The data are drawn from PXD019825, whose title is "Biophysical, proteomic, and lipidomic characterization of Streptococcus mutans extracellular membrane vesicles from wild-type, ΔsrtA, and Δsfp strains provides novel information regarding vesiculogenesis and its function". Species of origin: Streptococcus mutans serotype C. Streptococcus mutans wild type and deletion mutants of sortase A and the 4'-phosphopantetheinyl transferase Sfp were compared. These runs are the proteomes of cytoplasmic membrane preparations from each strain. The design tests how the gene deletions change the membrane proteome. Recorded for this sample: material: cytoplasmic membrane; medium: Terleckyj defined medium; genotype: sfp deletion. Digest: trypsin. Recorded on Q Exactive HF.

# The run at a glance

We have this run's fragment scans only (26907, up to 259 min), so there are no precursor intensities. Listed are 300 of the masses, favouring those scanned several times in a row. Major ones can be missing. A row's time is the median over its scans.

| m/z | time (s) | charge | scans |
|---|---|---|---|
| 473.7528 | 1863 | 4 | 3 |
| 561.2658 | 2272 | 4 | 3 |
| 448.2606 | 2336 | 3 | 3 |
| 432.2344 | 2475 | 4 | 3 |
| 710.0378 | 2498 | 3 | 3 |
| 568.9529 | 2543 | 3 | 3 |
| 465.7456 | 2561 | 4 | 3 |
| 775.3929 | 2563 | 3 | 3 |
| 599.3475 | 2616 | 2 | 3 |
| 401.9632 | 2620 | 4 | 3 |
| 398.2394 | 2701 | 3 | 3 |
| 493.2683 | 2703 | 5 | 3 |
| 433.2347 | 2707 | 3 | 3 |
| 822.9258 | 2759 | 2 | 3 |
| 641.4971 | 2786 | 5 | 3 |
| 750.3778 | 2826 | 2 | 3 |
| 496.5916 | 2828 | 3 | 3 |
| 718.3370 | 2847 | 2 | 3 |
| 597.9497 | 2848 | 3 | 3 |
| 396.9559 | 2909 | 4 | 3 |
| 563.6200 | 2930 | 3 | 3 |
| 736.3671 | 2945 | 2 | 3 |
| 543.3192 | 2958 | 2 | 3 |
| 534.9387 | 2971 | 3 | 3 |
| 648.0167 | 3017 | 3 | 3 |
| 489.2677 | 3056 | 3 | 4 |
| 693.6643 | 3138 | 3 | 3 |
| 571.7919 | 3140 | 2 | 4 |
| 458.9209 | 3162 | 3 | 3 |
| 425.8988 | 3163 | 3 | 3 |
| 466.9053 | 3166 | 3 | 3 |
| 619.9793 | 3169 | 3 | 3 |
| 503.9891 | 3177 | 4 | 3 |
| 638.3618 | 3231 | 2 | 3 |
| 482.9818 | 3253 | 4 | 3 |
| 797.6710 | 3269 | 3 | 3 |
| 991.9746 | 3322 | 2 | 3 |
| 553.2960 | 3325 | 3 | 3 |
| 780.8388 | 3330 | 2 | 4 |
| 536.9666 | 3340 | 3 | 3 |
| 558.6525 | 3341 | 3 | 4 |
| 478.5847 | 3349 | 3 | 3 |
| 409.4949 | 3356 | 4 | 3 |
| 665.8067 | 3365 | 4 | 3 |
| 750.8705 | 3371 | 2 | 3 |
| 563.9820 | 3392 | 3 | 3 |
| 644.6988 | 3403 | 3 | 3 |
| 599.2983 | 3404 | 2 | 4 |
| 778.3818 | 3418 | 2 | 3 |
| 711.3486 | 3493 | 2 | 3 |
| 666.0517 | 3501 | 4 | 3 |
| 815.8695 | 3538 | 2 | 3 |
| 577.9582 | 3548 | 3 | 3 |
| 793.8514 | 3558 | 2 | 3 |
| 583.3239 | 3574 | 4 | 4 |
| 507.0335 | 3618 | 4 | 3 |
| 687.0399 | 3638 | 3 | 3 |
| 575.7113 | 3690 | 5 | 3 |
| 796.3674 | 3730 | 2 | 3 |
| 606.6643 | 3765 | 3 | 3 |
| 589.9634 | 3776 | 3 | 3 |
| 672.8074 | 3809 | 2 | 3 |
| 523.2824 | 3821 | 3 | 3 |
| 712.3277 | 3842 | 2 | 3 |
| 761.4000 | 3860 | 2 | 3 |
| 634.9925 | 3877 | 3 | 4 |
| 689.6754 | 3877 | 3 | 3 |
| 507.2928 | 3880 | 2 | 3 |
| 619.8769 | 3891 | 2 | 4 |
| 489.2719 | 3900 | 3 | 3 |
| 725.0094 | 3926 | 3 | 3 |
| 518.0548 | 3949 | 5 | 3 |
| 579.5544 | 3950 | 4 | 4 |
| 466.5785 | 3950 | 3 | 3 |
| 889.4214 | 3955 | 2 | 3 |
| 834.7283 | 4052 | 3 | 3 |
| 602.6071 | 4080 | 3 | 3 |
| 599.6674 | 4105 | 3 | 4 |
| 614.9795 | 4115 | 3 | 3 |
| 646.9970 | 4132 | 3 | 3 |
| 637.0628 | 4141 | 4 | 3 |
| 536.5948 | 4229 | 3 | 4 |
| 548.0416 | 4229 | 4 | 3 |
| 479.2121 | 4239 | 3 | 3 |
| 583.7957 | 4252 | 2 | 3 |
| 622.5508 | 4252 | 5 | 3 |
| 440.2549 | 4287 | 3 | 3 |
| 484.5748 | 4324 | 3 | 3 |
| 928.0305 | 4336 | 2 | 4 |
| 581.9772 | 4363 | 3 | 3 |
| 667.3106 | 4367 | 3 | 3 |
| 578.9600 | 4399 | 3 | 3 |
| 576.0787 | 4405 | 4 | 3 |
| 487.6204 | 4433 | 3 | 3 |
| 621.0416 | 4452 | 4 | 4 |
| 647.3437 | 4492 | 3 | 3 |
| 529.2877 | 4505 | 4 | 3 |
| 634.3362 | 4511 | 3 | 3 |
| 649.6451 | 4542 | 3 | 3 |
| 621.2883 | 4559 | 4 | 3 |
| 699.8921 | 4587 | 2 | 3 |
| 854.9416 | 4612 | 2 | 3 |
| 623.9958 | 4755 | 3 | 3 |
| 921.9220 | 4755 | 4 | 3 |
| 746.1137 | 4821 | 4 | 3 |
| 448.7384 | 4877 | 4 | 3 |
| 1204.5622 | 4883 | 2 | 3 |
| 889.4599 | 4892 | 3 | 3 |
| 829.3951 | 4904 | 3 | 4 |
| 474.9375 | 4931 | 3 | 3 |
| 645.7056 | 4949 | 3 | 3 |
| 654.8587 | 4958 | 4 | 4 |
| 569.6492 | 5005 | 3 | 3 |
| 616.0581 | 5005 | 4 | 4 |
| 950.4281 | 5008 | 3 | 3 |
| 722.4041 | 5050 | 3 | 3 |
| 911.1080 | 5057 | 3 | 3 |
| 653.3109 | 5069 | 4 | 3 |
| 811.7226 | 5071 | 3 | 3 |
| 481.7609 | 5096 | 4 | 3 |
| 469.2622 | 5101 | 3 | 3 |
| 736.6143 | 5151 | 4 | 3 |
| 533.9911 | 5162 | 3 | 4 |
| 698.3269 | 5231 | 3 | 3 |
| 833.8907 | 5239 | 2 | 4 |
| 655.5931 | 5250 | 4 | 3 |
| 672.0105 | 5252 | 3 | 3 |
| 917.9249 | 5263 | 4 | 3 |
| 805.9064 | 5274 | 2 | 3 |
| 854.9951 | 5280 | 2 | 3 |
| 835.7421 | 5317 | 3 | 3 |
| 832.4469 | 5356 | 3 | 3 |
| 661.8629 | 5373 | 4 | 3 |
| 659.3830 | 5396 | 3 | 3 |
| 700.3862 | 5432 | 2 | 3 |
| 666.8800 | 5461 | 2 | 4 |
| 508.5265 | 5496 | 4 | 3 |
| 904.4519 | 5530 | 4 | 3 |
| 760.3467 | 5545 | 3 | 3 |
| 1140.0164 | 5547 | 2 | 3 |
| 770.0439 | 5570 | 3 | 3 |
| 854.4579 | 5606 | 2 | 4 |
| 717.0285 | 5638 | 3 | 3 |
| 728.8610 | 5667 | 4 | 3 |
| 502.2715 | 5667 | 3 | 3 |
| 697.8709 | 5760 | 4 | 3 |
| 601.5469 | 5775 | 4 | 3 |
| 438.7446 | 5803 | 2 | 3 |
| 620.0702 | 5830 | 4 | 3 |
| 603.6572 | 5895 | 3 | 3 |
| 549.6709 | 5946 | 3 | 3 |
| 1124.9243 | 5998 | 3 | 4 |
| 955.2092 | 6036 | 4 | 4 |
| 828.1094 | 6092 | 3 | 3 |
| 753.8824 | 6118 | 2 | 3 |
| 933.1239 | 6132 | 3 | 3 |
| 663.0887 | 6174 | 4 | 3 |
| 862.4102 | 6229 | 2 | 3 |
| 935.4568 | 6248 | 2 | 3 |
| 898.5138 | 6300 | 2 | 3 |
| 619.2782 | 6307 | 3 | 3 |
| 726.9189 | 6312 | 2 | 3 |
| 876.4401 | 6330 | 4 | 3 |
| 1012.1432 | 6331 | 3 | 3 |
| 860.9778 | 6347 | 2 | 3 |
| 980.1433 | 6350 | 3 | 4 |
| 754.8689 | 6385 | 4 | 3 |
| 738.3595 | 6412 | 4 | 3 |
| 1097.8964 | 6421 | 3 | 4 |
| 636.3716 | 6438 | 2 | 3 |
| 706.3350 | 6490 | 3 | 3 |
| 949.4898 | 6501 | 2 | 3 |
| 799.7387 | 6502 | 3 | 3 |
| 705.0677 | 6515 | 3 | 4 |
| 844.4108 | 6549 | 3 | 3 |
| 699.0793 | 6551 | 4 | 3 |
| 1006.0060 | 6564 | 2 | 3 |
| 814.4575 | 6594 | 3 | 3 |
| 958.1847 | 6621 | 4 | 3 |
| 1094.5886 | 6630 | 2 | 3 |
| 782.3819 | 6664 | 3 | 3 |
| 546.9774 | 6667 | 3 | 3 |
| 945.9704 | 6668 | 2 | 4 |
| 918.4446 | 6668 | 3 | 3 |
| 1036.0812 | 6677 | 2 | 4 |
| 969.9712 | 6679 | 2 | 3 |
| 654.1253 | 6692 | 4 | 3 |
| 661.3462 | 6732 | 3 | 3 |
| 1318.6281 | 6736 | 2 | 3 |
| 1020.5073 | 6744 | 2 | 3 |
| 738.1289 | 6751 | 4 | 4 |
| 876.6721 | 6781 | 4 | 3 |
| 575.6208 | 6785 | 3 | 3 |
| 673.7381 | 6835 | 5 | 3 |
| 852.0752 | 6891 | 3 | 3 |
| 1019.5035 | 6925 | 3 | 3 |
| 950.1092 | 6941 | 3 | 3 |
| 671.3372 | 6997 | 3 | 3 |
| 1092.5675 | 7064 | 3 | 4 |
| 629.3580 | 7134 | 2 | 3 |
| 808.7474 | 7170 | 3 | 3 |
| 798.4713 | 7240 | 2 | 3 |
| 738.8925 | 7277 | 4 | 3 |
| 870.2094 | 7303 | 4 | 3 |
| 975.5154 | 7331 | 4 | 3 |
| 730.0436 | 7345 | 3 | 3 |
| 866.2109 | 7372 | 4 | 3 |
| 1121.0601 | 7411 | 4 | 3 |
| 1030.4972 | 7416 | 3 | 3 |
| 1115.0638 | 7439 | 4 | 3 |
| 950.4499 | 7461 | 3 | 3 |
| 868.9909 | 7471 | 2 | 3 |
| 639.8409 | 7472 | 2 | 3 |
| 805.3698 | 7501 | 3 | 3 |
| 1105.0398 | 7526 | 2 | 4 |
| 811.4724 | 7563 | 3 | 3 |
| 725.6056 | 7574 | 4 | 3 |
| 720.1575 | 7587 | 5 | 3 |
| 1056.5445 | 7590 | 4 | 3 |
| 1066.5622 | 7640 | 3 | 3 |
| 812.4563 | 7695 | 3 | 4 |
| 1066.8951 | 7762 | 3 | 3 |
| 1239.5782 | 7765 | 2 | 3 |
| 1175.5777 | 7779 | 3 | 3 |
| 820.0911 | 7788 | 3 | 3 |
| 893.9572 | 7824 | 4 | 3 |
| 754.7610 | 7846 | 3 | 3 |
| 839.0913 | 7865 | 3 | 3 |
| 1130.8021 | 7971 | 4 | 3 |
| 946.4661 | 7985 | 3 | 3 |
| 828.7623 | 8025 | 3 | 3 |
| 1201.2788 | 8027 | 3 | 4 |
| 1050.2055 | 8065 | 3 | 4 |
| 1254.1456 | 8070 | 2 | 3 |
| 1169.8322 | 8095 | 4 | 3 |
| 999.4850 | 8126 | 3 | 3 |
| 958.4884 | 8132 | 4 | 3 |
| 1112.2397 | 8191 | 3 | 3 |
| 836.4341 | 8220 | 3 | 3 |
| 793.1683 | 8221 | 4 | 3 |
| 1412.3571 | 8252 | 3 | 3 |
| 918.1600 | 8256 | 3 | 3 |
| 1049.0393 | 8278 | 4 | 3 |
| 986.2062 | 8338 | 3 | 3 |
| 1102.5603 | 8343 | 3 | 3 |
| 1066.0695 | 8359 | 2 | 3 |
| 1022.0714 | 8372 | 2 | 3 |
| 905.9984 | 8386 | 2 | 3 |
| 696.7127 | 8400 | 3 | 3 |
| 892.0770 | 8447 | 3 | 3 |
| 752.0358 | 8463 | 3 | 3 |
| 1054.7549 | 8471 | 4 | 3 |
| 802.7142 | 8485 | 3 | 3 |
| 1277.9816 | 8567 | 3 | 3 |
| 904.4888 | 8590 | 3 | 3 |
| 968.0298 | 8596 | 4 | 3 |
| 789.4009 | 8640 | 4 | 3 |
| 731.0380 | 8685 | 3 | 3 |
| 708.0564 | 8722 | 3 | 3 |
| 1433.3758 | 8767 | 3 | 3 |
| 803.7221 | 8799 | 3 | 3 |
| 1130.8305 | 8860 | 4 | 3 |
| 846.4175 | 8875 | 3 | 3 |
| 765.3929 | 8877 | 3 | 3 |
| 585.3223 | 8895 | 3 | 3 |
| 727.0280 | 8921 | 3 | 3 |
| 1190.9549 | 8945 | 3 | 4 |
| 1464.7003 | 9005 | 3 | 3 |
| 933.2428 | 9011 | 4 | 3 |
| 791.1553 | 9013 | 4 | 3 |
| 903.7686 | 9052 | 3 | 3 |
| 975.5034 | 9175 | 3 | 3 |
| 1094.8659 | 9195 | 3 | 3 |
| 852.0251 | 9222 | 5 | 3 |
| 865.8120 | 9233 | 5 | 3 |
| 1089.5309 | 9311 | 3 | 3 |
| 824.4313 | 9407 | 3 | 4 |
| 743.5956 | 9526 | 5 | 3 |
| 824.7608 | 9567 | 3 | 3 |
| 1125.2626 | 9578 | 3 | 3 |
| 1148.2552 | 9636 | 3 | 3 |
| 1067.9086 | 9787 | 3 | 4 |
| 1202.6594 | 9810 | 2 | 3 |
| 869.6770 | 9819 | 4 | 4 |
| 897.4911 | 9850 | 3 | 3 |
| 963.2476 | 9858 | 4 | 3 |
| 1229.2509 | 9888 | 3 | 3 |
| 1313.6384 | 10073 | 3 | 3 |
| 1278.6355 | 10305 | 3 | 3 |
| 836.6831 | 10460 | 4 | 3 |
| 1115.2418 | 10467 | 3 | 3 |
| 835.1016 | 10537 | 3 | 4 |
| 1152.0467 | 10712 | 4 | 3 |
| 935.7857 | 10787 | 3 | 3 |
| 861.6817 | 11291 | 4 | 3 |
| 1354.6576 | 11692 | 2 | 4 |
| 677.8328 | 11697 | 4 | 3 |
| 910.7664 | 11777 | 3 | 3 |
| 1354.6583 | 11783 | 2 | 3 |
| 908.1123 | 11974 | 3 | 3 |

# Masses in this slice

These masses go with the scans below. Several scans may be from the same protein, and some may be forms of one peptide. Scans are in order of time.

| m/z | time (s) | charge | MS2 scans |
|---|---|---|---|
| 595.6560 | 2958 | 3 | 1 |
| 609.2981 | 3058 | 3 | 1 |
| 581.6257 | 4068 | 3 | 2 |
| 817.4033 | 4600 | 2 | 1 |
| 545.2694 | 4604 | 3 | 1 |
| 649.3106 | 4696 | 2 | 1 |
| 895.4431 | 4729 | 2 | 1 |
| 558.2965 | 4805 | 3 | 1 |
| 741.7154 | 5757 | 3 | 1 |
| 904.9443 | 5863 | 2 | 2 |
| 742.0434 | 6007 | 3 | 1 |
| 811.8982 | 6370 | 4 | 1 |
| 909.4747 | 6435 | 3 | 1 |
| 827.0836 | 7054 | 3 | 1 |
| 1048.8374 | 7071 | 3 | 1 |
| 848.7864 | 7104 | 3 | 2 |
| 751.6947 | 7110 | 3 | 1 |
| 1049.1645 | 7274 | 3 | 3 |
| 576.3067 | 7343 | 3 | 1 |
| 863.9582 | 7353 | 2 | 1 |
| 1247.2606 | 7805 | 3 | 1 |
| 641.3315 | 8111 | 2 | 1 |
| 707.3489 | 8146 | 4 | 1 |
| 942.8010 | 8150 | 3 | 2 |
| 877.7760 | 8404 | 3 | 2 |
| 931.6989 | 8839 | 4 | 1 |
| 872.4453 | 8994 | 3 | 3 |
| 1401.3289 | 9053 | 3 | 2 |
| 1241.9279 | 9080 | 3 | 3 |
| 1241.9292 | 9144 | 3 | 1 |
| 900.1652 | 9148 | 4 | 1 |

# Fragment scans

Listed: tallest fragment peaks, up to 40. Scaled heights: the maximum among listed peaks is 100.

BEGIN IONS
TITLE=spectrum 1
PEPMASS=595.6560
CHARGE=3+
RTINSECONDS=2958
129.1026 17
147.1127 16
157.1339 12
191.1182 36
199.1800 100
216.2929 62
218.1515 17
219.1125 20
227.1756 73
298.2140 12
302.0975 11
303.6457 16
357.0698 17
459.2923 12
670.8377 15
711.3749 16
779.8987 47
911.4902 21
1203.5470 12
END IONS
Fragment annotation: 147.1127 -> y1, 218.1515 -> y2, 459.2923 -> y4, 711.3749 -> y6, 911.4902 -> y8, 670.8377 -> y12 2+, 779.8987 -> y14 2+, 227.1756 -> b2, 298.2140 -> b3, 129.1026 -> y1-H2O, 199.1800 -> a2, 191.1182 -> internal-AF-CO, 219.1125 -> internal-AF, 302.0975 -> internal-ADD
Assignment: LLAFADDKTVHDQLAK
Posterior probability: 99%

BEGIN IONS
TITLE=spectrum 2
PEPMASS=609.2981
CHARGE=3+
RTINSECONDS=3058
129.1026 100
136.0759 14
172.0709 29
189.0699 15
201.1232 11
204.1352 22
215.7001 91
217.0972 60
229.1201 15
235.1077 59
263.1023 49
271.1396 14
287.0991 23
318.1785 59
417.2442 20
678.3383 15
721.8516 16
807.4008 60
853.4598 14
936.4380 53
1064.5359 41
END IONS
Fragment annotation: none
Assignment: not identified
Several fragments fit a peptide of similar m/z: FDGNVEVKEGGFEVNGK (3+, m/z 608.96): 204.1352 -> y2, 263.1023 -> b2, 318.1785 -> y3, 417.2442 -> y4, 807.4008 -> y8, 936.4380 -> y9, 1064.5359 -> y10

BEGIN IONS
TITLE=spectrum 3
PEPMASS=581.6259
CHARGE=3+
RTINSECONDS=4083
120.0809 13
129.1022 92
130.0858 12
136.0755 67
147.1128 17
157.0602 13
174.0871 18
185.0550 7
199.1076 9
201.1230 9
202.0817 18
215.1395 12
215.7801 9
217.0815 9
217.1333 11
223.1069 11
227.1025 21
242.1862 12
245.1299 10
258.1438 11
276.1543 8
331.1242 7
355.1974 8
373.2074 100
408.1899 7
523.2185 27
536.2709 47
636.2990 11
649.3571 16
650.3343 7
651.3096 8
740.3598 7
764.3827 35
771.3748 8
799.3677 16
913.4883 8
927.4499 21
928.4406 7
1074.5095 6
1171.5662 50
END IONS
Fragment annotation: 147.1128 -> y1, 276.1543 -> y2, 373.2074 -> y3, 536.2709 -> y4, 649.3571 -> y5, 764.3827 -> y6, 927.4499 -> y7, 1074.5095 -> y8, 1171.5662 -> y9, 650.3343 -> y10 2+, 202.0817 -> b2, 331.1242 -> b3, 129.1022 -> y1-H2O, 130.0858 -> y1-NH3, 258.1438 -> y2-H2O, 355.1974 -> y3-H2O, 185.0550 -> b2-NH3, 174.0871 -> a2, 199.1076 -> internal-PE-CO, 217.0815 -> internal-SE, 217.1333 -> internal-PF-CO, 227.1025 -> internal-PE, 242.1862 -> internal-LK, 245.1299 -> internal-PF, 408.1899 -> internal-PFY, 523.2185 -> internal-PFYD, 636.2990 -> internal-PFYDI, 799.3677 -> internal-PFYDIY, 120.0809 -> imm(F), 136.0755 -> imm(Y)
Assignment: NSELKPFYDIYPEK
Posterior probability: 99%

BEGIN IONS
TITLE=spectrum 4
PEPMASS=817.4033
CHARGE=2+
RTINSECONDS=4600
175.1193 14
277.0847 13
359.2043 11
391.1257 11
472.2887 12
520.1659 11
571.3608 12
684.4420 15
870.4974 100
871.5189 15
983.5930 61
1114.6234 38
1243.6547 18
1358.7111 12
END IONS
Fragment annotation: 175.1193 -> y1, 359.2043 -> y3, 472.2887 -> y4, 571.3608 -> y5, 684.4420 -> y6, 870.4974 -> y8, 983.5930 -> y9, 1114.6234 -> y10, 1243.6547 -> y11, 277.0847 -> b2, 391.1257 -> b3, 520.1659 -> b4
Assignment: M[Oxidation]ENEMIGEIVISPR
Posterior probability: 99%

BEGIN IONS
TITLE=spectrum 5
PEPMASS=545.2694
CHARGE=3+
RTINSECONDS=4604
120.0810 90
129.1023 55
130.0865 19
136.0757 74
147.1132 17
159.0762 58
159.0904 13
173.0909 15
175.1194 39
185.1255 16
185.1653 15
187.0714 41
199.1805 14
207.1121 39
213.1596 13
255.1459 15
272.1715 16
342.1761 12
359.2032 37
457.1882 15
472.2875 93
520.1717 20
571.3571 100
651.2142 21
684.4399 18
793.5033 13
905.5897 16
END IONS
Same neutral mass as scan 4, at another charge and at about the same time. The peaks in common include that scan's b4, y1, y3, y4, y5 and y6.
Fragment annotation: 175.1194 -> y1, 272.1715 -> y2, 359.2032 -> y3, 472.2875 -> y4, 571.3571 -> y5, 684.4399 -> y6, 520.1717 -> b4, 651.2142 -> b5, 255.1459 -> y2-NH3, 342.1761 -> y3-NH3, 159.0762 -> internal-GE-CO, 185.1653 -> internal-IV-CO, 187.0714 -> internal-GE, 213.1596 -> internal-IV
Assignment: M[Oxidation]ENEMIGEIVISPR
Posterior probability: 90%
Alternative assignments: MENEM[Oxidation]IGEIVISPR (prob. 10%)

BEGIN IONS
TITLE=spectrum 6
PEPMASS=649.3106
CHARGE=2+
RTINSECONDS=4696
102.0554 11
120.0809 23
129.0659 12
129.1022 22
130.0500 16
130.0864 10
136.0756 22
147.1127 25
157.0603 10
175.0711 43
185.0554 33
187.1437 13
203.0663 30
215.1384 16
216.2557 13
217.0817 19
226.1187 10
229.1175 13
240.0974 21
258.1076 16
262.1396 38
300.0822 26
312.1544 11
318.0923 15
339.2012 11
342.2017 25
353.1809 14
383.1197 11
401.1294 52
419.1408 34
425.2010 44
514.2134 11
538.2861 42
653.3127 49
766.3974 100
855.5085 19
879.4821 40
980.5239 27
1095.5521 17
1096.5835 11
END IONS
Fragment annotation: 147.1127 -> y1, 262.1396 -> y2, 425.2010 -> y3, 538.2861 -> y4, 653.3127 -> y5, 766.3974 -> y6, 879.4821 -> y7, 980.5239 -> y8, 1095.5521 -> y9, 203.0663 -> b2, 318.0923 -> b3, 419.1408 -> b4, 129.1022 -> y1-H2O, 130.0864 -> y1-NH3, 185.0554 -> b2-H2O, 300.0822 -> b3-H2O, 401.1294 -> b4-H2O, 514.2134 -> b5-H2O, 175.0711 -> a2, 187.1437 -> internal-TI-CO, 215.1384 -> internal-TI, 217.0817 -> internal-DT, 229.1175 -> internal-ID, 342.2017 -> internal-IID, 136.0756 -> imm(Y)
Assignment: DSDTIIDLYDK
Posterior probability: 99%

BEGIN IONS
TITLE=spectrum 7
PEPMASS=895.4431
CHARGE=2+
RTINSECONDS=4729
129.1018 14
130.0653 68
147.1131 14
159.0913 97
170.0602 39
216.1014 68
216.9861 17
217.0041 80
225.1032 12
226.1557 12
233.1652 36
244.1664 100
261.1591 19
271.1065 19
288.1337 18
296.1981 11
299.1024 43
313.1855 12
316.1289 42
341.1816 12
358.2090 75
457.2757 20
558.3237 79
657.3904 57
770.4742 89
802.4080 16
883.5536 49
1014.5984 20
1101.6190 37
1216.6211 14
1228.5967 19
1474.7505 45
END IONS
Fragment annotation: 147.1131 -> y1, 244.1664 -> y2, 358.2090 -> y3, 457.2757 -> y4, 558.3237 -> y5, 657.3904 -> y6, 770.4742 -> y7, 883.5536 -> y8, 1014.5984 -> y9, 1101.6190 -> y10, 1474.7505 -> y14, 802.4080 -> y15 2+, 316.1289 -> b2, 129.1018 -> y1-H2O, 226.1557 -> y2-H2O, 341.1816 -> y3-NH3, 288.1337 -> a2, 159.0913 -> imm(W)
Assignment: WEGNSDSMILVTVNPK
Posterior probability: 99%

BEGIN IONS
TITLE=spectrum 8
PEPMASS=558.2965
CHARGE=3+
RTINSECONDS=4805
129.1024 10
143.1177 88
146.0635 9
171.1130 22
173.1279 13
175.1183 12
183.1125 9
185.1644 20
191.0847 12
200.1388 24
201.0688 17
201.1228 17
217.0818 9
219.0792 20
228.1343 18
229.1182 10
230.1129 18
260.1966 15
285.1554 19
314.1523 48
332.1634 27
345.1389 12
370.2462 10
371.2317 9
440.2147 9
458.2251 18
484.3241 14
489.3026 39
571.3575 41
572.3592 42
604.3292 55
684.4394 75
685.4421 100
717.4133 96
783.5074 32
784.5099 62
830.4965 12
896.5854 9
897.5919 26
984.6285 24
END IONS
Fragment annotation: 260.1966 -> y2, 489.3026 -> y4, 604.3292 -> y5, 717.4133 -> y6, 830.4965 -> y7, 171.1130 -> b2, 285.1554 -> b3, 129.1024 -> y1-H2O, 370.2462 -> y3-H2O, 371.2317 -> y3-NH3, 143.1177 -> a2, 345.1389 -> internal-DTQ, 458.2251 -> internal-IDTQ
Assignment: GINLDENSIIDTQIK
Posterior probability: 99%
Likely interfering peptide: MSLVISPLVR (2+, m/z 557.84): 175.1183 -> y1, 219.0792 -> b2, 332.1634 -> b3, 484.3241 -> y4, 571.3575 -> y5, 684.4394 -> y6, 783.5074 -> y7, 896.5854 -> y8

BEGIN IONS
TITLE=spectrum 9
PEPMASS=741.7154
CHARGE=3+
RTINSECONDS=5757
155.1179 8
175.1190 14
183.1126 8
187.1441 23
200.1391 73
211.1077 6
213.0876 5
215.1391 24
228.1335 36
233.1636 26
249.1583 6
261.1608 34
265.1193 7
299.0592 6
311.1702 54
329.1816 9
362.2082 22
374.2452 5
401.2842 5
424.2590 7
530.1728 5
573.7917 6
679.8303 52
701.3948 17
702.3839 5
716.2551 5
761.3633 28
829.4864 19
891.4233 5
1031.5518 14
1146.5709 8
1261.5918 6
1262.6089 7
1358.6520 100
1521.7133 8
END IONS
Fragment annotation: 175.1190 -> y1, 401.2842 -> y3, 701.3948 -> y6, 829.4864 -> y7, 1031.5518 -> y9, 1146.5709 -> y10, 573.7917 -> y10 2+, 1261.5918 -> y11, 1358.6520 -> y12, 679.8303 -> y12 2+, 1521.7133 -> y13, 761.3633 -> y13 2+, 891.4233 -> y15 2+, 228.1335 -> b2, 329.1816 -> b3, 211.1077 -> b2-NH3, 311.1702 -> b3-H2O, 424.2590 -> b4-H2O, 1262.6089 -> b11-NH3, 200.1391 -> a2, 187.1441 -> internal-LT-CO, 213.0876 -> internal-PD, 215.1391 -> internal-LT, 233.1636 -> internal-LF-CO, 261.1608 -> internal-LF, 362.2082 -> internal-TLF, 374.2452 -> internal-LFL, 530.1728 -> internal-PDDSD
Assignment: NLTLFLYPDDSDKNGELLR
Posterior probability: 99%

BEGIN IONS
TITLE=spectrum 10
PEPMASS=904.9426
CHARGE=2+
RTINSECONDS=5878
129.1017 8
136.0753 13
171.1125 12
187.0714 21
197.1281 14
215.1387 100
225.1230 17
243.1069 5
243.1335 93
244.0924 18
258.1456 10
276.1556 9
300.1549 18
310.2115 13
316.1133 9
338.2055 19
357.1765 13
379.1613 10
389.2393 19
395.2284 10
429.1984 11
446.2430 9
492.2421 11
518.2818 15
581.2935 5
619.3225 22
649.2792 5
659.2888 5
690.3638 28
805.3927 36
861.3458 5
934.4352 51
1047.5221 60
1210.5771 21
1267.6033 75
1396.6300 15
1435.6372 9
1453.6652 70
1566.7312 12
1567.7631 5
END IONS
Fragment annotation: 276.1556 -> y2, 389.2393 -> y3, 518.2818 -> y4, 619.3225 -> y5, 690.3638 -> y6, 805.3927 -> y7, 934.4352 -> y8, 1047.5221 -> y9, 1210.5771 -> y10, 1267.6033 -> y11, 1396.6300 -> y12, 1453.6652 -> y13, 243.1335 -> b2, 129.1017 -> y1-H2O, 258.1456 -> y2-H2O, 225.1230 -> b2-H2O, 338.2055 -> b3-H2O, 395.2284 -> b4-H2O, 581.2935 -> b6-H2O, 215.1387 -> a2, 171.1125 -> internal-IG, 187.0714 -> internal-GE, 244.0924 -> internal-GEG, 300.1549 -> internal-IGE, 316.1133 -> internal-EDA, 357.1765 -> internal-IGEG, 429.1984 -> internal-LEDA, 136.0753 -> imm(Y)
Assignment: ELIGEGYLEDATELEK
Posterior probability: 99%

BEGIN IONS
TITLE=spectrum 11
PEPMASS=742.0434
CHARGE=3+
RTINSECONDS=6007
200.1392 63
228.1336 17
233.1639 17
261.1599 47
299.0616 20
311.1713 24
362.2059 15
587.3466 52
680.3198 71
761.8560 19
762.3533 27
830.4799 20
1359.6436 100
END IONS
Relative to scan 9, the neutral mass is about 0.98 Da heavier. Shared peaks include that scan's b2. Shifted by that mass, divided by the ion's charge: scan 9's y7 to 830.4799, y12 to 1359.6436, y12 2+ to 680.3198, y13 2+ to 761.8560.
Fragment annotation: 587.3466 -> y5, 830.4799 -> y7, 1359.6436 -> y12, 680.3198 -> y12 2+, 761.8560 -> y13 2+, 228.1336 -> b2, 311.1713 -> b3-H2O, 200.1392 -> a2, 233.1639 -> internal-LF-CO, 261.1599 -> internal-LF, 362.2059 -> internal-TLF, 762.3533 -> y13 2+ 13C
Assignment: NLTLFLYPDDSDKN[Deamidated]GELLR
Posterior probability: 90%

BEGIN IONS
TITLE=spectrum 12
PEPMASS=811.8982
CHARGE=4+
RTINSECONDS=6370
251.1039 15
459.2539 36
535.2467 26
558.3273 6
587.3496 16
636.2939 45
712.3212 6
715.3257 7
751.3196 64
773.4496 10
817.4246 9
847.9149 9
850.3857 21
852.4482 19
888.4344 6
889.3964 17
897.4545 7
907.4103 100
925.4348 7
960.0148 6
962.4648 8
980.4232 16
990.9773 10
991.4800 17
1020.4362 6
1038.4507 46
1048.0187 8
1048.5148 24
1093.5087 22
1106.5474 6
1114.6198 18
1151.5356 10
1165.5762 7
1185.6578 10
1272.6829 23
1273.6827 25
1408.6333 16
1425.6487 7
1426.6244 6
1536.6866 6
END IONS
Fragment annotation: 535.2467 -> y5, 636.2939 -> y6, 751.3196 -> y7, 850.3857 -> y8, 907.4103 -> y9, 1038.4507 -> y10, 1151.5356 -> y11, 980.4232 -> b10, 1093.5087 -> b11, 1408.6333 -> b14, 990.9773 -> b19 2+, 889.3964 -> y9-H2O, 1020.4362 -> y10-H2O, 925.4348 -> b18-H2O 2+, 251.1039 -> a2, 558.3273 -> internal-PFSIL, 991.4800 -> b19 2+ 13C
Assignment: DYGTGSGKDVIADEKPFSILLMGVDTGSSER
Posterior probability: 90%

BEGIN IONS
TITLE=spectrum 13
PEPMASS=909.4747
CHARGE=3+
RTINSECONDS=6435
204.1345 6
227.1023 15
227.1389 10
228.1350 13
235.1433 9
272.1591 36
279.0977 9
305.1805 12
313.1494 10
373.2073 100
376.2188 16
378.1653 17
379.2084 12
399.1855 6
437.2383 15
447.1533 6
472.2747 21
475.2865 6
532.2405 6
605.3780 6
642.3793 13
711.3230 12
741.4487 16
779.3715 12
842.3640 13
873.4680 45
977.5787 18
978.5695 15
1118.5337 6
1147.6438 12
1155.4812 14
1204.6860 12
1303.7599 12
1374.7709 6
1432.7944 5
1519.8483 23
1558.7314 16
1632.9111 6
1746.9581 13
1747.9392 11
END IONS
Fragment annotation: 373.2073 -> y3, 472.2747 -> y4, 642.3793 -> y6, 741.4487 -> y7, 977.5787 -> y9, 1204.6860 -> y11, 1303.7599 -> y12, 1432.7944 -> y13, 1519.8483 -> y14, 1632.9111 -> y15, 1746.9581 -> y16, 272.1591 -> b3, 532.2405 -> b5-H2O, 227.1023 -> internal-PE, 228.1350 -> internal-NL, 279.0977 -> internal-YD, 378.1653 -> internal-VYD, 447.1533 -> internal-DMAE
Assignment: TAVYDMAEVNLSEVNIHVVGIVPEK
Posterior probability: 99%

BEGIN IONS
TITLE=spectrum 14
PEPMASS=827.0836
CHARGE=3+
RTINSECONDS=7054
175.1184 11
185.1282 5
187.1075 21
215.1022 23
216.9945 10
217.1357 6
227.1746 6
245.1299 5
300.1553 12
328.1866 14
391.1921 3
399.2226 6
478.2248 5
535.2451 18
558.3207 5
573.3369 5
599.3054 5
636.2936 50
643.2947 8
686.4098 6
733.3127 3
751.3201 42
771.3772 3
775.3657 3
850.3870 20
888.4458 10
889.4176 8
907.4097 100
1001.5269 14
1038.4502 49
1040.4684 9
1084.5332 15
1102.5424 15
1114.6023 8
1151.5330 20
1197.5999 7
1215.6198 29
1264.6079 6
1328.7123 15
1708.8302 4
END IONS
Relative to scan 12, this peptide measures about 765.33 Da lighter. Shared peaks include scan 12's y5, y6, y7, y8, y9, y10 and y11. Moved by the same mass: that scan's b14 to 643.2947 (b6 here).
Fragment annotation: 175.1184 -> y1, 391.1921 -> y3, 478.2248 -> y4, 535.2451 -> y5, 636.2936 -> y6, 751.3201 -> y7, 850.3870 -> y8, 907.4097 -> y9, 1038.4502 -> y10, 1151.5330 -> y11, 1264.6079 -> y12, 215.1022 -> b2, 328.1866 -> b3, 399.2226 -> b4, 643.2947 -> b6, 1102.5424 -> b10, 1215.6198 -> b11, 1328.7123 -> b12, 733.3127 -> y7-H2O, 1084.5332 -> b10-H2O, 599.3054 -> b11-H2O 2+, 187.1075 -> a2, 185.1282 -> internal-IA, 227.1746 -> internal-IL, 245.1299 -> internal-PF, 300.1553 -> internal-IAD
Assignment: DVIADEKPFSILLMGVDTGSSER
Posterior probability: 99%

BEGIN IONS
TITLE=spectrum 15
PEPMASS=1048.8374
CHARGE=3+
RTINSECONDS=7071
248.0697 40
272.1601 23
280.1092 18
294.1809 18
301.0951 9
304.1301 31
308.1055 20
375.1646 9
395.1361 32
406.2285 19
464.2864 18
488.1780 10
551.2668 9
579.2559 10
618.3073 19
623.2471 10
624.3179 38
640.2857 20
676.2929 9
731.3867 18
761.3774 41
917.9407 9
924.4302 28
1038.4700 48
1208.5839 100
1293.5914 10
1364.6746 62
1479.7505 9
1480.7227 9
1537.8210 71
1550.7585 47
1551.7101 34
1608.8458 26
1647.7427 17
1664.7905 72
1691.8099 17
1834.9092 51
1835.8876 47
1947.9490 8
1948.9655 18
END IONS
Fragment annotation: 294.1809 -> y2, 464.2864 -> y4, 624.3179 -> y5, 761.3774 -> y6, 924.4302 -> y7, 1038.4700 -> y8, 1208.5839 -> y10, 1364.6746 -> y12, 1550.7585 -> y14, 1664.7905 -> y15, 1834.9092 -> y17, 917.9407 -> y17 2+, 1947.9490 -> y18, 272.1601 -> b3, 579.2559 -> b5, 1480.7227 -> b14, 1647.7427 -> y15-NH3, 551.2668 -> a5, 248.0697 -> internal-SC[Carbamidomethyl], 280.1092 -> internal-C[Carbamidomethyl]F-CO, 304.1301 -> internal-MAT, 308.1055 -> internal-C[Carbamidomethyl]F, 395.1361 -> internal-SC[Carbamidomethyl]F, 1948.9655 -> y18 13C
Assignment: LASC[Carbamidomethyl]FIDSMATLGINGEGVGLNYHC[Carbamidomethyl]GLFK
Posterior probability: 99%

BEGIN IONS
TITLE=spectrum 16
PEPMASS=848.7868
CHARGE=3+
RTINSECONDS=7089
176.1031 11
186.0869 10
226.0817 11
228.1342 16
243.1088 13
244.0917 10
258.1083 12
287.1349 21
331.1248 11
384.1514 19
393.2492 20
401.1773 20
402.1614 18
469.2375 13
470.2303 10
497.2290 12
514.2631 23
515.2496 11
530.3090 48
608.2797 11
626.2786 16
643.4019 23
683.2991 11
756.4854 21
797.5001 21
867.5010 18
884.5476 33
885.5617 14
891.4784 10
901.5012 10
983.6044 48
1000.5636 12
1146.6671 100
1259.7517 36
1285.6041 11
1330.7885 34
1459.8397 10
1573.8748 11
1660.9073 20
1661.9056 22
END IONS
Fragment annotation: 393.2492 -> y3, 530.3090 -> y4, 983.6044 -> y8, 1146.6671 -> y9, 1259.7517 -> y10, 1330.7885 -> y11, 1459.8397 -> y12, 1573.8748 -> y13, 1660.9073 -> y14, 287.1349 -> b3, 401.1773 -> b4, 514.2631 -> b5, 1285.6041 -> b12, 384.1514 -> b4-NH3, 626.2786 -> b6-NH3, 186.0869 -> internal-GQ, 226.0817 -> internal-NE-H2O, 228.1342 -> internal-NL, 243.1088 -> internal-QN, 244.0917 -> internal-NE, 258.1083 -> internal-EQ, 331.1248 -> internal-SNE, 402.1614 -> internal-SNEA, 1661.9056 -> y14 13C
Assignment: TGQNLEQLSNEAIYVQLLHFVK
Posterior probability: 99%

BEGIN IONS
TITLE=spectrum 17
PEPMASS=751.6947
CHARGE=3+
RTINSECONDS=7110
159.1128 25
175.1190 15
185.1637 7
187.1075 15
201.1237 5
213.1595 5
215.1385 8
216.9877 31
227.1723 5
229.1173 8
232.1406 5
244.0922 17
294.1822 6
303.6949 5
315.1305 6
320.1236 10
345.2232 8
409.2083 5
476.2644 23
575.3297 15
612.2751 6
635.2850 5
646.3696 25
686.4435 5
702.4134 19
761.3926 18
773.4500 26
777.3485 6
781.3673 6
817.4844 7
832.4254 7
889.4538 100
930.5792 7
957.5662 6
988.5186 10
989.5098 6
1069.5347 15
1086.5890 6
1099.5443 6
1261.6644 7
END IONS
Fragment annotation: 175.1190 -> y1, 232.1406 -> y2, 345.2232 -> y3, 476.2644 -> y4, 575.3297 -> y5, 646.3696 -> y6, 761.3926 -> y7, 832.4254 -> y8, 889.4538 -> y9, 988.5186 -> y10, 187.1075 -> b2, 777.3485 -> b7, 1099.5443 -> y11-NH3, 159.1128 -> a2, 201.1237 -> internal-VE-CO, 229.1173 -> internal-VE, 244.0922 -> internal-DQ, 315.1305 -> internal-DAQ
Assignment: SVEDAQFMIDQVGADAVMIGR isolated at M+1
Posterior probability: 98%

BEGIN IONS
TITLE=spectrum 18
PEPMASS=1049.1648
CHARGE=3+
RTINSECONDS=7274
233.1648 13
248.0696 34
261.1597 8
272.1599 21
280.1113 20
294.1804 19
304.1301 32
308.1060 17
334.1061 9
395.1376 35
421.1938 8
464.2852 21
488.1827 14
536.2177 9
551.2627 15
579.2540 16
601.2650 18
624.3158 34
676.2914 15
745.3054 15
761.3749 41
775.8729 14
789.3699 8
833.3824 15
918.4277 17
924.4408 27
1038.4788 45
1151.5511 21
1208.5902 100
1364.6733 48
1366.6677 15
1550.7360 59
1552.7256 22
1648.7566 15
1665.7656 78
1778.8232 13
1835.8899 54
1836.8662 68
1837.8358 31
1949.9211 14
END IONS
Relative to scan 15, this peptide measures about 0.98 Da heavier. The peaks in common include that scan's y4, y5, y6, y7, y8, y10, y12 and y14. Moved by the same mass: that scan's y15 to 1665.7656.
Fragment annotation: 294.1804 -> y2, 464.2852 -> y4, 624.3158 -> y5, 761.3749 -> y6, 924.4408 -> y7, 1038.4788 -> y8, 1208.5902 -> y10, 1364.6733 -> y12, 1550.7360 -> y14, 775.8729 -> y14 2+, 1665.7656 -> y15, 833.3824 -> y15 2+, 272.1599 -> b3, 579.2540 -> b5, 551.2627 -> a5, 233.1648 -> internal-FI-CO, 248.0696 -> internal-SC[Carbamidomethyl], 261.1597 -> internal-FI, 280.1113 -> internal-C[Carbamidomethyl]F-CO, 304.1301 -> internal-MAT, 308.1060 -> internal-C[Carbamidomethyl]F, 334.1061 -> internal-DSM, 395.1376 -> internal-SC[Carbamidomethyl]F, 536.2177 -> internal-C[Carbamidomethyl]FID
Assignment: LASC[Carbamidomethyl]FIDSMATLGIN[Deamidated]GEGVGLNYHC[Carbamidomethyl]GLFK
Posterior probability: 99%

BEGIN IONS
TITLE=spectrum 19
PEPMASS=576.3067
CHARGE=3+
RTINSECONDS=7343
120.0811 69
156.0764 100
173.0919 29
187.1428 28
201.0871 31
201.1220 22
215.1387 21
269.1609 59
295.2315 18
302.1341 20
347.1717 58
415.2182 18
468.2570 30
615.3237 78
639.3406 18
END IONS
Fragment annotation: 156.0764 -> y1, 269.1609 -> y2, 468.2570 -> y4, 615.3237 -> y5, 201.0871 -> b2, 302.1341 -> b3, 415.2182 -> b4, 173.0919 -> a2, 187.1428 -> internal-TI-CO, 215.1387 -> internal-TI, 347.1717 -> internal-FAQ, 120.0811 -> imm(F)
Assignment: AETILEVENIFAQIH
Posterior probability: 99%

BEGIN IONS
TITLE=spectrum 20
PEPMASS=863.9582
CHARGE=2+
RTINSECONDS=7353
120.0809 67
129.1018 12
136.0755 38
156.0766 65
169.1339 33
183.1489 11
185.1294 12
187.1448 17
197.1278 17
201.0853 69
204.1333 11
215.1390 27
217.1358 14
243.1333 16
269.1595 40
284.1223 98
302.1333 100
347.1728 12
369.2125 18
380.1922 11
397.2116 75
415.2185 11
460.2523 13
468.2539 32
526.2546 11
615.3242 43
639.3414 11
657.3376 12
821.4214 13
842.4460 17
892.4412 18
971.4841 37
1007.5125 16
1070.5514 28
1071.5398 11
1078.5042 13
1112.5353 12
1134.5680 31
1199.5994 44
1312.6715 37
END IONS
The same neutral mass as scan 19, in a different charge state and at about the same time. The peaks in common include that scan's b2, b3, b4, y1, y2, y4 and y5.
Fragment annotation: 156.0766 -> y1, 269.1595 -> y2, 397.2116 -> y3, 468.2539 -> y4, 615.3242 -> y5, 842.4460 -> y7, 971.4841 -> y8, 1070.5514 -> y9, 1199.5994 -> y10, 1312.6715 -> y11, 201.0853 -> b2, 302.1333 -> b3, 415.2185 -> b4, 657.3376 -> b6, 380.1922 -> y3-NH3, 284.1223 -> b3-H2O, 639.3414 -> b6-H2O, 187.1448 -> internal-TI-CO, 197.1278 -> internal-TI-H2O, 215.1390 -> internal-TI, 243.1333 -> internal-LE, 460.2523 -> internal-IFAQ, 120.0809 -> imm(F)
Assignment: AETILEVENIFAQIH
Posterior probability: 99%

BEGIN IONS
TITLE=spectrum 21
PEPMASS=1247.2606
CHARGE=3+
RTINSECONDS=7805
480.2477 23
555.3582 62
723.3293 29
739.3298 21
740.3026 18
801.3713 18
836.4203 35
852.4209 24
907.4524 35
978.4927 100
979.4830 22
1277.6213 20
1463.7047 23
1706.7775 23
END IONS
Fragment annotation: 480.2477 -> y4, 723.3293 -> y6, 836.4203 -> y7, 907.4524 -> y8, 978.4927 -> y9, 1277.6213 -> y12, 1463.7047 -> y14, 1706.7775 -> y17
Assignment: SIMGVM[Oxidation]SLGVGQGADVTITAEGADADDAIAAINETMTK
Posterior probability: 30%
Alternative assignments: SIM[Oxidation]GVMSLGVGQGADVTITAEGADADDAIAAINETMTK (prob. 30%)

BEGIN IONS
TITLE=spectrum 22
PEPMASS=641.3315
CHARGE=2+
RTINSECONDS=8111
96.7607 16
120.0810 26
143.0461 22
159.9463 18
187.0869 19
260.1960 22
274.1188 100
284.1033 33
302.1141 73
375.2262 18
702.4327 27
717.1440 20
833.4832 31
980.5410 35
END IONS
Fragment annotation: 260.1960 -> y2, 375.2262 -> y3, 702.4327 -> y6, 833.4832 -> y7, 980.5410 -> y8, 302.1141 -> b2, 284.1033 -> b2-H2O, 274.1188 -> a2, 120.0810 -> imm(F)
Assignment: DWFMTLIDLK
Posterior probability: 99%

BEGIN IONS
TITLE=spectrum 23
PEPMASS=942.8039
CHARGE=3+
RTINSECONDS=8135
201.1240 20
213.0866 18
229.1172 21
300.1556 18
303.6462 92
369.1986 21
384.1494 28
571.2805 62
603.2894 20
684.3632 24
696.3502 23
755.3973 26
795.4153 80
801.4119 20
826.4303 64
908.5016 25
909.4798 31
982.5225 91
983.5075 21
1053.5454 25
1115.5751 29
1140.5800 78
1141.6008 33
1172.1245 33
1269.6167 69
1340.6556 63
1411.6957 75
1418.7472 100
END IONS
Fragment annotation: 369.1986 -> y3, 571.2805 -> y5, 684.3632 -> y6, 755.3973 -> y7, 826.4303 -> y8, 982.5225 -> y10, 1053.5454 -> y11, 1140.5800 -> y12, 1269.6167 -> y13, 1340.6556 -> y14, 1411.6957 -> y15, 201.1240 -> internal-SL, 229.1172 -> internal-VE, 300.1556 -> internal-AVE
Assignment: TGWSDASLAVENALAAESAGVAALAMHGR
Posterior probability: 90%

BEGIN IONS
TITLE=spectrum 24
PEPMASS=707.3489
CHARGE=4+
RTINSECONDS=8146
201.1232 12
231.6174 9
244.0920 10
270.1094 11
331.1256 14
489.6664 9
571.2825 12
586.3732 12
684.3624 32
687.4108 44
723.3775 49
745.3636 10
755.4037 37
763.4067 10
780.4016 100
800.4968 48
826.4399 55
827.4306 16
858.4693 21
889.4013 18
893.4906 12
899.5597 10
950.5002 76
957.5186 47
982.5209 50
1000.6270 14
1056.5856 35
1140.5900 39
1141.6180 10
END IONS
The same neutral mass as scan 23, at another charge and at about the same time. Recurring here: scan 23's y5, y6, y7, y8, y10 and y12.
Fragment annotation: 571.2825 -> y5, 684.3624 -> y6, 755.4037 -> y7, 826.4399 -> y8, 982.5209 -> y10, 1140.5900 -> y12, 889.4013 -> b9
Assignment: TGWSDASLAVENALAAESAGVAALAMHGR
Posterior probability: 90%

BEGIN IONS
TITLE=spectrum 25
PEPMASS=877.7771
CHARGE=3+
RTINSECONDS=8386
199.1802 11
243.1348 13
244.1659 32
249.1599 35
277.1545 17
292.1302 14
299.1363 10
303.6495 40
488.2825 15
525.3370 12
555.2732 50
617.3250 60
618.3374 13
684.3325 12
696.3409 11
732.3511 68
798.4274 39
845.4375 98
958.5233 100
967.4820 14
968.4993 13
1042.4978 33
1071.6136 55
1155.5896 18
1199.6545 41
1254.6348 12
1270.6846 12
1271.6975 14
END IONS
Fragment annotation: 488.2825 -> y4, 617.3250 -> y5, 732.3511 -> y6, 845.4375 -> y7, 958.5233 -> y8, 1071.6136 -> y9, 1199.6545 -> y10, 1270.6846 -> y11, 968.4993 -> y17 2+, 277.1545 -> b2, 696.3409 -> b5, 249.1599 -> a2, 243.1348 -> internal-LE, 292.1302 -> internal-YQ, 1271.6975 -> y11 13C
Assignment: IYQQYFM[Oxidation]VSNAAQLLIDEALER
Posterior probability: 90%

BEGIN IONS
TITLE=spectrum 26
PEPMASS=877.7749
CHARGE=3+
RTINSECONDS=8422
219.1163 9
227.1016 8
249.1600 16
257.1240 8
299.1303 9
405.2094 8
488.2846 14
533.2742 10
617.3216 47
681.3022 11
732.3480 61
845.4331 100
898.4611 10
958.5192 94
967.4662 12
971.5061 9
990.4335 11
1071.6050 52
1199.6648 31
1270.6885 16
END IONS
Same precursor as scan 25. Recurring here: scan 25's y4, y5, y6, y7, y8, y9, y10 and y11.
Fragment annotation: 488.2846 -> y4, 617.3216 -> y5, 732.3480 -> y6, 845.4331 -> y7, 958.5192 -> y8, 1071.6050 -> y9, 1199.6648 -> y10, 1270.6885 -> y11, 405.2094 -> b3, 533.2742 -> b4, 990.4335 -> b7, 249.1600 -> a2, 257.1240 -> internal-QQ
Assignment: IYQQYFM[Oxidation]VSNAAQLLIDEALER
Posterior probability: 99%

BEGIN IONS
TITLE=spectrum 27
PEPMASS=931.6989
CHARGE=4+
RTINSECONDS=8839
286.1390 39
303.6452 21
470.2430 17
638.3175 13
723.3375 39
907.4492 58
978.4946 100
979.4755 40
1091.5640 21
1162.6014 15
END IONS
Fragment annotation: 723.3375 -> y6, 907.4492 -> y8, 978.4946 -> y9, 1091.5640 -> y10, 1162.6014 -> y11, 470.2430 -> b5-H2O, 286.1390 -> internal-ADV
Assignment: SIMGVMSLGVGQGADVTITAEGADADDAIAAINETMTK
Posterior probability: 60%

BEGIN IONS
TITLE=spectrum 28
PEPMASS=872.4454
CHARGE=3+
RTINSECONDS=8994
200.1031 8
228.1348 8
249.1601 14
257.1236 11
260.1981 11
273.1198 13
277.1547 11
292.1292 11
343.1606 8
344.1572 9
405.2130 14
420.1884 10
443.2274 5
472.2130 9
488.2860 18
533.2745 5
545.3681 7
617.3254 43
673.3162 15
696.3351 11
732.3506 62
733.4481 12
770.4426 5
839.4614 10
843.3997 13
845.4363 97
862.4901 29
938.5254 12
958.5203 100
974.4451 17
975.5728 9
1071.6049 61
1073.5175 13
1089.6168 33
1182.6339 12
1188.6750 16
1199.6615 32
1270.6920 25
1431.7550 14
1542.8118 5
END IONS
Compared with scan 26, the neutral mass is about 15.99 Da lighter. Recurring here: that scan's y4, y5, y6, y7, y8, y9, y10 and y11. Moved by the same mass: scan 26's b7 to 974.4451.
Fragment annotation: 488.2860 -> y4, 617.3254 -> y5, 732.3506 -> y6, 845.4363 -> y7, 958.5203 -> y8, 1071.6049 -> y9, 1199.6615 -> y10, 1270.6920 -> y11, 1542.8118 -> y14, 277.1547 -> b2, 405.2130 -> b3, 533.2745 -> b4, 696.3351 -> b5, 843.3997 -> b6, 974.4451 -> b7, 1073.5175 -> b8, 1182.6339 -> y10-NH3, 249.1601 -> a2, 200.1031 -> internal-AQ, 257.1236 -> internal-QQ, 273.1198 -> internal-SNA, 292.1292 -> internal-YQ, 344.1572 -> internal-SNAA, 420.1884 -> internal-YQQ
Assignment: IYQQYFMVSNAAQLLIDEALER
Posterior probability: 99%
Likely interfering peptide: VSQASLLASVIINEVNIESTATLLK (3+, m/z 871.83): 260.1981 -> y2, 545.3681 -> y5, 733.4481 -> y7, 770.4426 -> b8, 862.4901 -> y8, 975.5728 -> y9, 1089.6168 -> y10

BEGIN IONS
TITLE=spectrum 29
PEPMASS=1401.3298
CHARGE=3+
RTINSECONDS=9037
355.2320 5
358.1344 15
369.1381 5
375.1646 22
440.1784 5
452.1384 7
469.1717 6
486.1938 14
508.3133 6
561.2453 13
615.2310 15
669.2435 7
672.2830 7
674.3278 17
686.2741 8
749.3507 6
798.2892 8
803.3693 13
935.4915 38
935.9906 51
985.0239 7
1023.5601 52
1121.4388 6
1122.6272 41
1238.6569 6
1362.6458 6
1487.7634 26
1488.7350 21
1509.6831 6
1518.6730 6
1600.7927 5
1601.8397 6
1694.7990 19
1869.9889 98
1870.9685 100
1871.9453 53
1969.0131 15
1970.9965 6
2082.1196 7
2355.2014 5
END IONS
Fragment annotation: 508.3133 -> y4, 1023.5601 -> y8, 1122.6272 -> y9, 1487.7634 -> y12, 1869.9889 -> y16, 935.4915 -> y16 2+, 1969.0131 -> y17, 985.0239 -> y17 2+, 2082.1196 -> y18, 358.1344 -> b3, 486.1938 -> b4, 615.2310 -> b5, 686.2741 -> b6, 469.1717 -> b4-NH3, 669.2435 -> b6-NH3, 798.2892 -> b7-NH3, 375.1646 -> internal-PNY, 561.2453 -> internal-PNYW, 674.3278 -> internal-PNYWI, 803.3693 -> internal-PNYWIE, 935.9906 -> y16 2+ 13C
Assignment: DNQQEAEPNYWIEDDSWLVPTAISYDVPFRDFTLK
Posterior probability: 90%

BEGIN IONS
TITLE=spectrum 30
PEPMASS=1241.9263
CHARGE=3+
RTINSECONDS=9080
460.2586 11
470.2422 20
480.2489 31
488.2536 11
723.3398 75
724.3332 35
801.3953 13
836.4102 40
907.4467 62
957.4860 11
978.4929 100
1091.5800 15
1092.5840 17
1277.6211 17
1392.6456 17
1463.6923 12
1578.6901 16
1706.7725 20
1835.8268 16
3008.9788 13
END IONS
Fragment annotation: 480.2489 -> y4, 723.3398 -> y6, 836.4102 -> y7, 907.4467 -> y8, 978.4929 -> y9, 1091.5800 -> y10, 1277.6211 -> y12, 1392.6456 -> y13, 1463.6923 -> y14, 1706.7725 -> y17, 1835.8268 -> y18, 488.2536 -> b5, 470.2422 -> b5-H2O, 801.3953 -> b8-H2O, 957.4860 -> b10-H2O, 460.2586 -> a5, 1092.5840 -> y10 13C
Assignment: SIMGVMSLGVGQGADVTITAEGADADDAIAAINETMTK
Posterior probability: 90%

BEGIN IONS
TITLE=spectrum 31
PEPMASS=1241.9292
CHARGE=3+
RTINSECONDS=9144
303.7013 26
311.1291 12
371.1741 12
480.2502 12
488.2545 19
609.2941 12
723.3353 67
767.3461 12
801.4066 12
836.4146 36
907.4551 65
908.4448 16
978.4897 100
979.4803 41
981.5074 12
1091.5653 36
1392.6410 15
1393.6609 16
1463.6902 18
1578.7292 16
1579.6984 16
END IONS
The same precursor as scan 30. The peaks in common include scan 30's y4, y6, y7, y8, y9, y10, y13 and y14.
Fragment annotation: 480.2502 -> y4, 609.2941 -> y5, 723.3353 -> y6, 836.4146 -> y7, 907.4551 -> y8, 978.4897 -> y9, 1091.5653 -> y10, 1392.6410 -> y13, 1463.6902 -> y14, 1578.7292 -> y15, 488.2545 -> b5, 371.1741 -> b4-H2O, 801.4066 -> b8-H2O
Assignment: SIMGVMSLGVGQGADVTITAEGADADDAIAAINETMTK
Posterior probability: 90%

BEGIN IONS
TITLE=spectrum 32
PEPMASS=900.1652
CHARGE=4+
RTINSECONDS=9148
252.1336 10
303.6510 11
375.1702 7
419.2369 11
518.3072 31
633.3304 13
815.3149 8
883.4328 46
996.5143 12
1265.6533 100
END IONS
Fragment annotation: 419.2369 -> y3, 518.3072 -> y4, 633.3304 -> y5, 883.4328 -> y7, 996.5143 -> y8, 1265.6533 -> y11, 815.3149 -> b7
Assignment: DNQQEAEPNYWIEDDSWLVPTAISYDVPFR
Posterior probability: 60%

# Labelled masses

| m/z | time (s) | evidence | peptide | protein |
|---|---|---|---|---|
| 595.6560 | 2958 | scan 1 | LLAFADDKTVHDQLAK | glgP |
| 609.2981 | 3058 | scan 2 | unassigned | - |
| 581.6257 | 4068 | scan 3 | NSELKPFYDIYPEK | glgP |
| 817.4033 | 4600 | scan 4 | M[Oxidation]ENEMIGEIVISPR | Asp23/Gls24 family envelope stress response protein (A0AAX1K5B7) |
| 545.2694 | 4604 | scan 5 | M[Oxidation]ENEMIGEIVISPR (site uncertain) | Asp23/Gls24 family envelope stress response protein (A0AAX1K5B7) |
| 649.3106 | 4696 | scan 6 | DSDTIIDLYDK | glgP |
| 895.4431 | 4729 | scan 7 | WEGNSDSMILVTVNPK | brpA |
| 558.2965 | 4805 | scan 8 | GINLDENSIIDTQIK | glgP |
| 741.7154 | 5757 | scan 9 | NLTLFLYPDDSDKNGELLR | glgP |
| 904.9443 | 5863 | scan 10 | ELIGEGYLEDATELEK | glgP |
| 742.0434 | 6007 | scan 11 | NLTLFLYPDDSDKN[Deamidated]GELLR | glgP |
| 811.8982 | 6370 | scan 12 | DYGTGSGKDVIADEKPFSILLMGVDTGSSER | brpA |
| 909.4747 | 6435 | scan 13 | TAVYDMAEVNLSEVNIHVVGIVPEK | Asp23/Gls24 family envelope stress response protein (A0AAX1K5B7) |
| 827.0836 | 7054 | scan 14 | DVIADEKPFSILLMGVDTGSSER | brpA |
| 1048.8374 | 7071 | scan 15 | LASC[Carbamidomethyl]FIDSMATLGINGEGVGLNYHC[Carbamidomethyl]GLFK | glgP |
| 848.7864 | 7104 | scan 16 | TGQNLEQLSNEAIYVQLLHFVK | glgP |
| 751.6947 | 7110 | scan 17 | SVEDAQFMIDQVGADAVMIGR isolated at M+1 | tRNA-dihydrouridine synthase (Q8DW83) |
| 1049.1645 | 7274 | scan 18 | LASC[Carbamidomethyl]FIDSMATLGIN[Deamidated]GEGVGLNYHC[Carbamidomethyl]GLFK | glgP |
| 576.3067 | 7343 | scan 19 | AETILEVENIFAQIH | tRNA-dihydrouridine synthase (Q8DW83) |
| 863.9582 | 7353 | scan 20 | AETILEVENIFAQIH | tRNA-dihydrouridine synthase (Q8DW83) |
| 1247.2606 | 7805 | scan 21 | SIMGVM[Oxidation]SLGVGQGADVTITAEGADADDAIAAINETMTK (only a guess) | ptsH, if the peptide is right |
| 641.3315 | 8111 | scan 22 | DWFMTLIDLK | glgP |
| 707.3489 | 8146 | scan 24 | TGWSDASLAVENALAAESAGVAALAMHGR | tRNA-dihydrouridine synthase (Q8DW83) |
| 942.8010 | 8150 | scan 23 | TGWSDASLAVENALAAESAGVAALAMHGR | tRNA-dihydrouridine synthase (Q8DW83) |
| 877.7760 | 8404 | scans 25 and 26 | IYQQYFM[Oxidation]VSNAAQLLIDEALER | glgP |
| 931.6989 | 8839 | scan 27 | SIMGVMSLGVGQGADVTITAEGADADDAIAAINETMTK (uncertain) | ptsH, if the peptide is right |
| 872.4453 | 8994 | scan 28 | IYQQYFMVSNAAQLLIDEALER | glgP |
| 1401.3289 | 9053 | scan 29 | DNQQEAEPNYWIEDDSWLVPTAISYDVPFRDFTLK | glgP |
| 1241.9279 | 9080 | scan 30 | SIMGVMSLGVGQGADVTITAEGADADDAIAAINETMTK | ptsH |
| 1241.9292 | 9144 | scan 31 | SIMGVMSLGVGQGADVTITAEGADADDAIAAINETMTK | ptsH |
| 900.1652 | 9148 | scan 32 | DNQQEAEPNYWIEDDSWLVPTAISYDVPFR (uncertain) | glgP, if the peptide is right |

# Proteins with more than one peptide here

- Scans 1, 3, 6, 8, 9, 10, 11, 15, 16, 18, 22, 25, 26, 28 and 29: 11 peptides of Alpha-1,4 glucan phosphorylase (glgP, A0AAX1K2T9). These scans cover residues 16-37, 109-137, 142-176, 222-262, 394-407, 434-465, 483-497, 642-652 and 699-708 of its 758 residues. Scan 32 may belong here too.
- Scans 4, 5 and 13: 2 peptides of Asp23/Gls24 family envelope stress response protein (IGS65_009225, A0AAX1K5B7). These scans cover residues 1-14 and 88-112 of its 129 residues.
- Scans 7, 12 and 14: 3 peptides of Biofilm regulatory protein A (brpA, Q8DVR0). These scans cover residues 43-73 and 77-92 of its 406 residues.
- Scans 17, 19, 20, 23 and 24: 3 peptides of tRNA-dihydrouridine synthase (SMU_187c, Q8DW83). These scans cover residues 150-178, 213-233 and 311-325 of its 325 residues.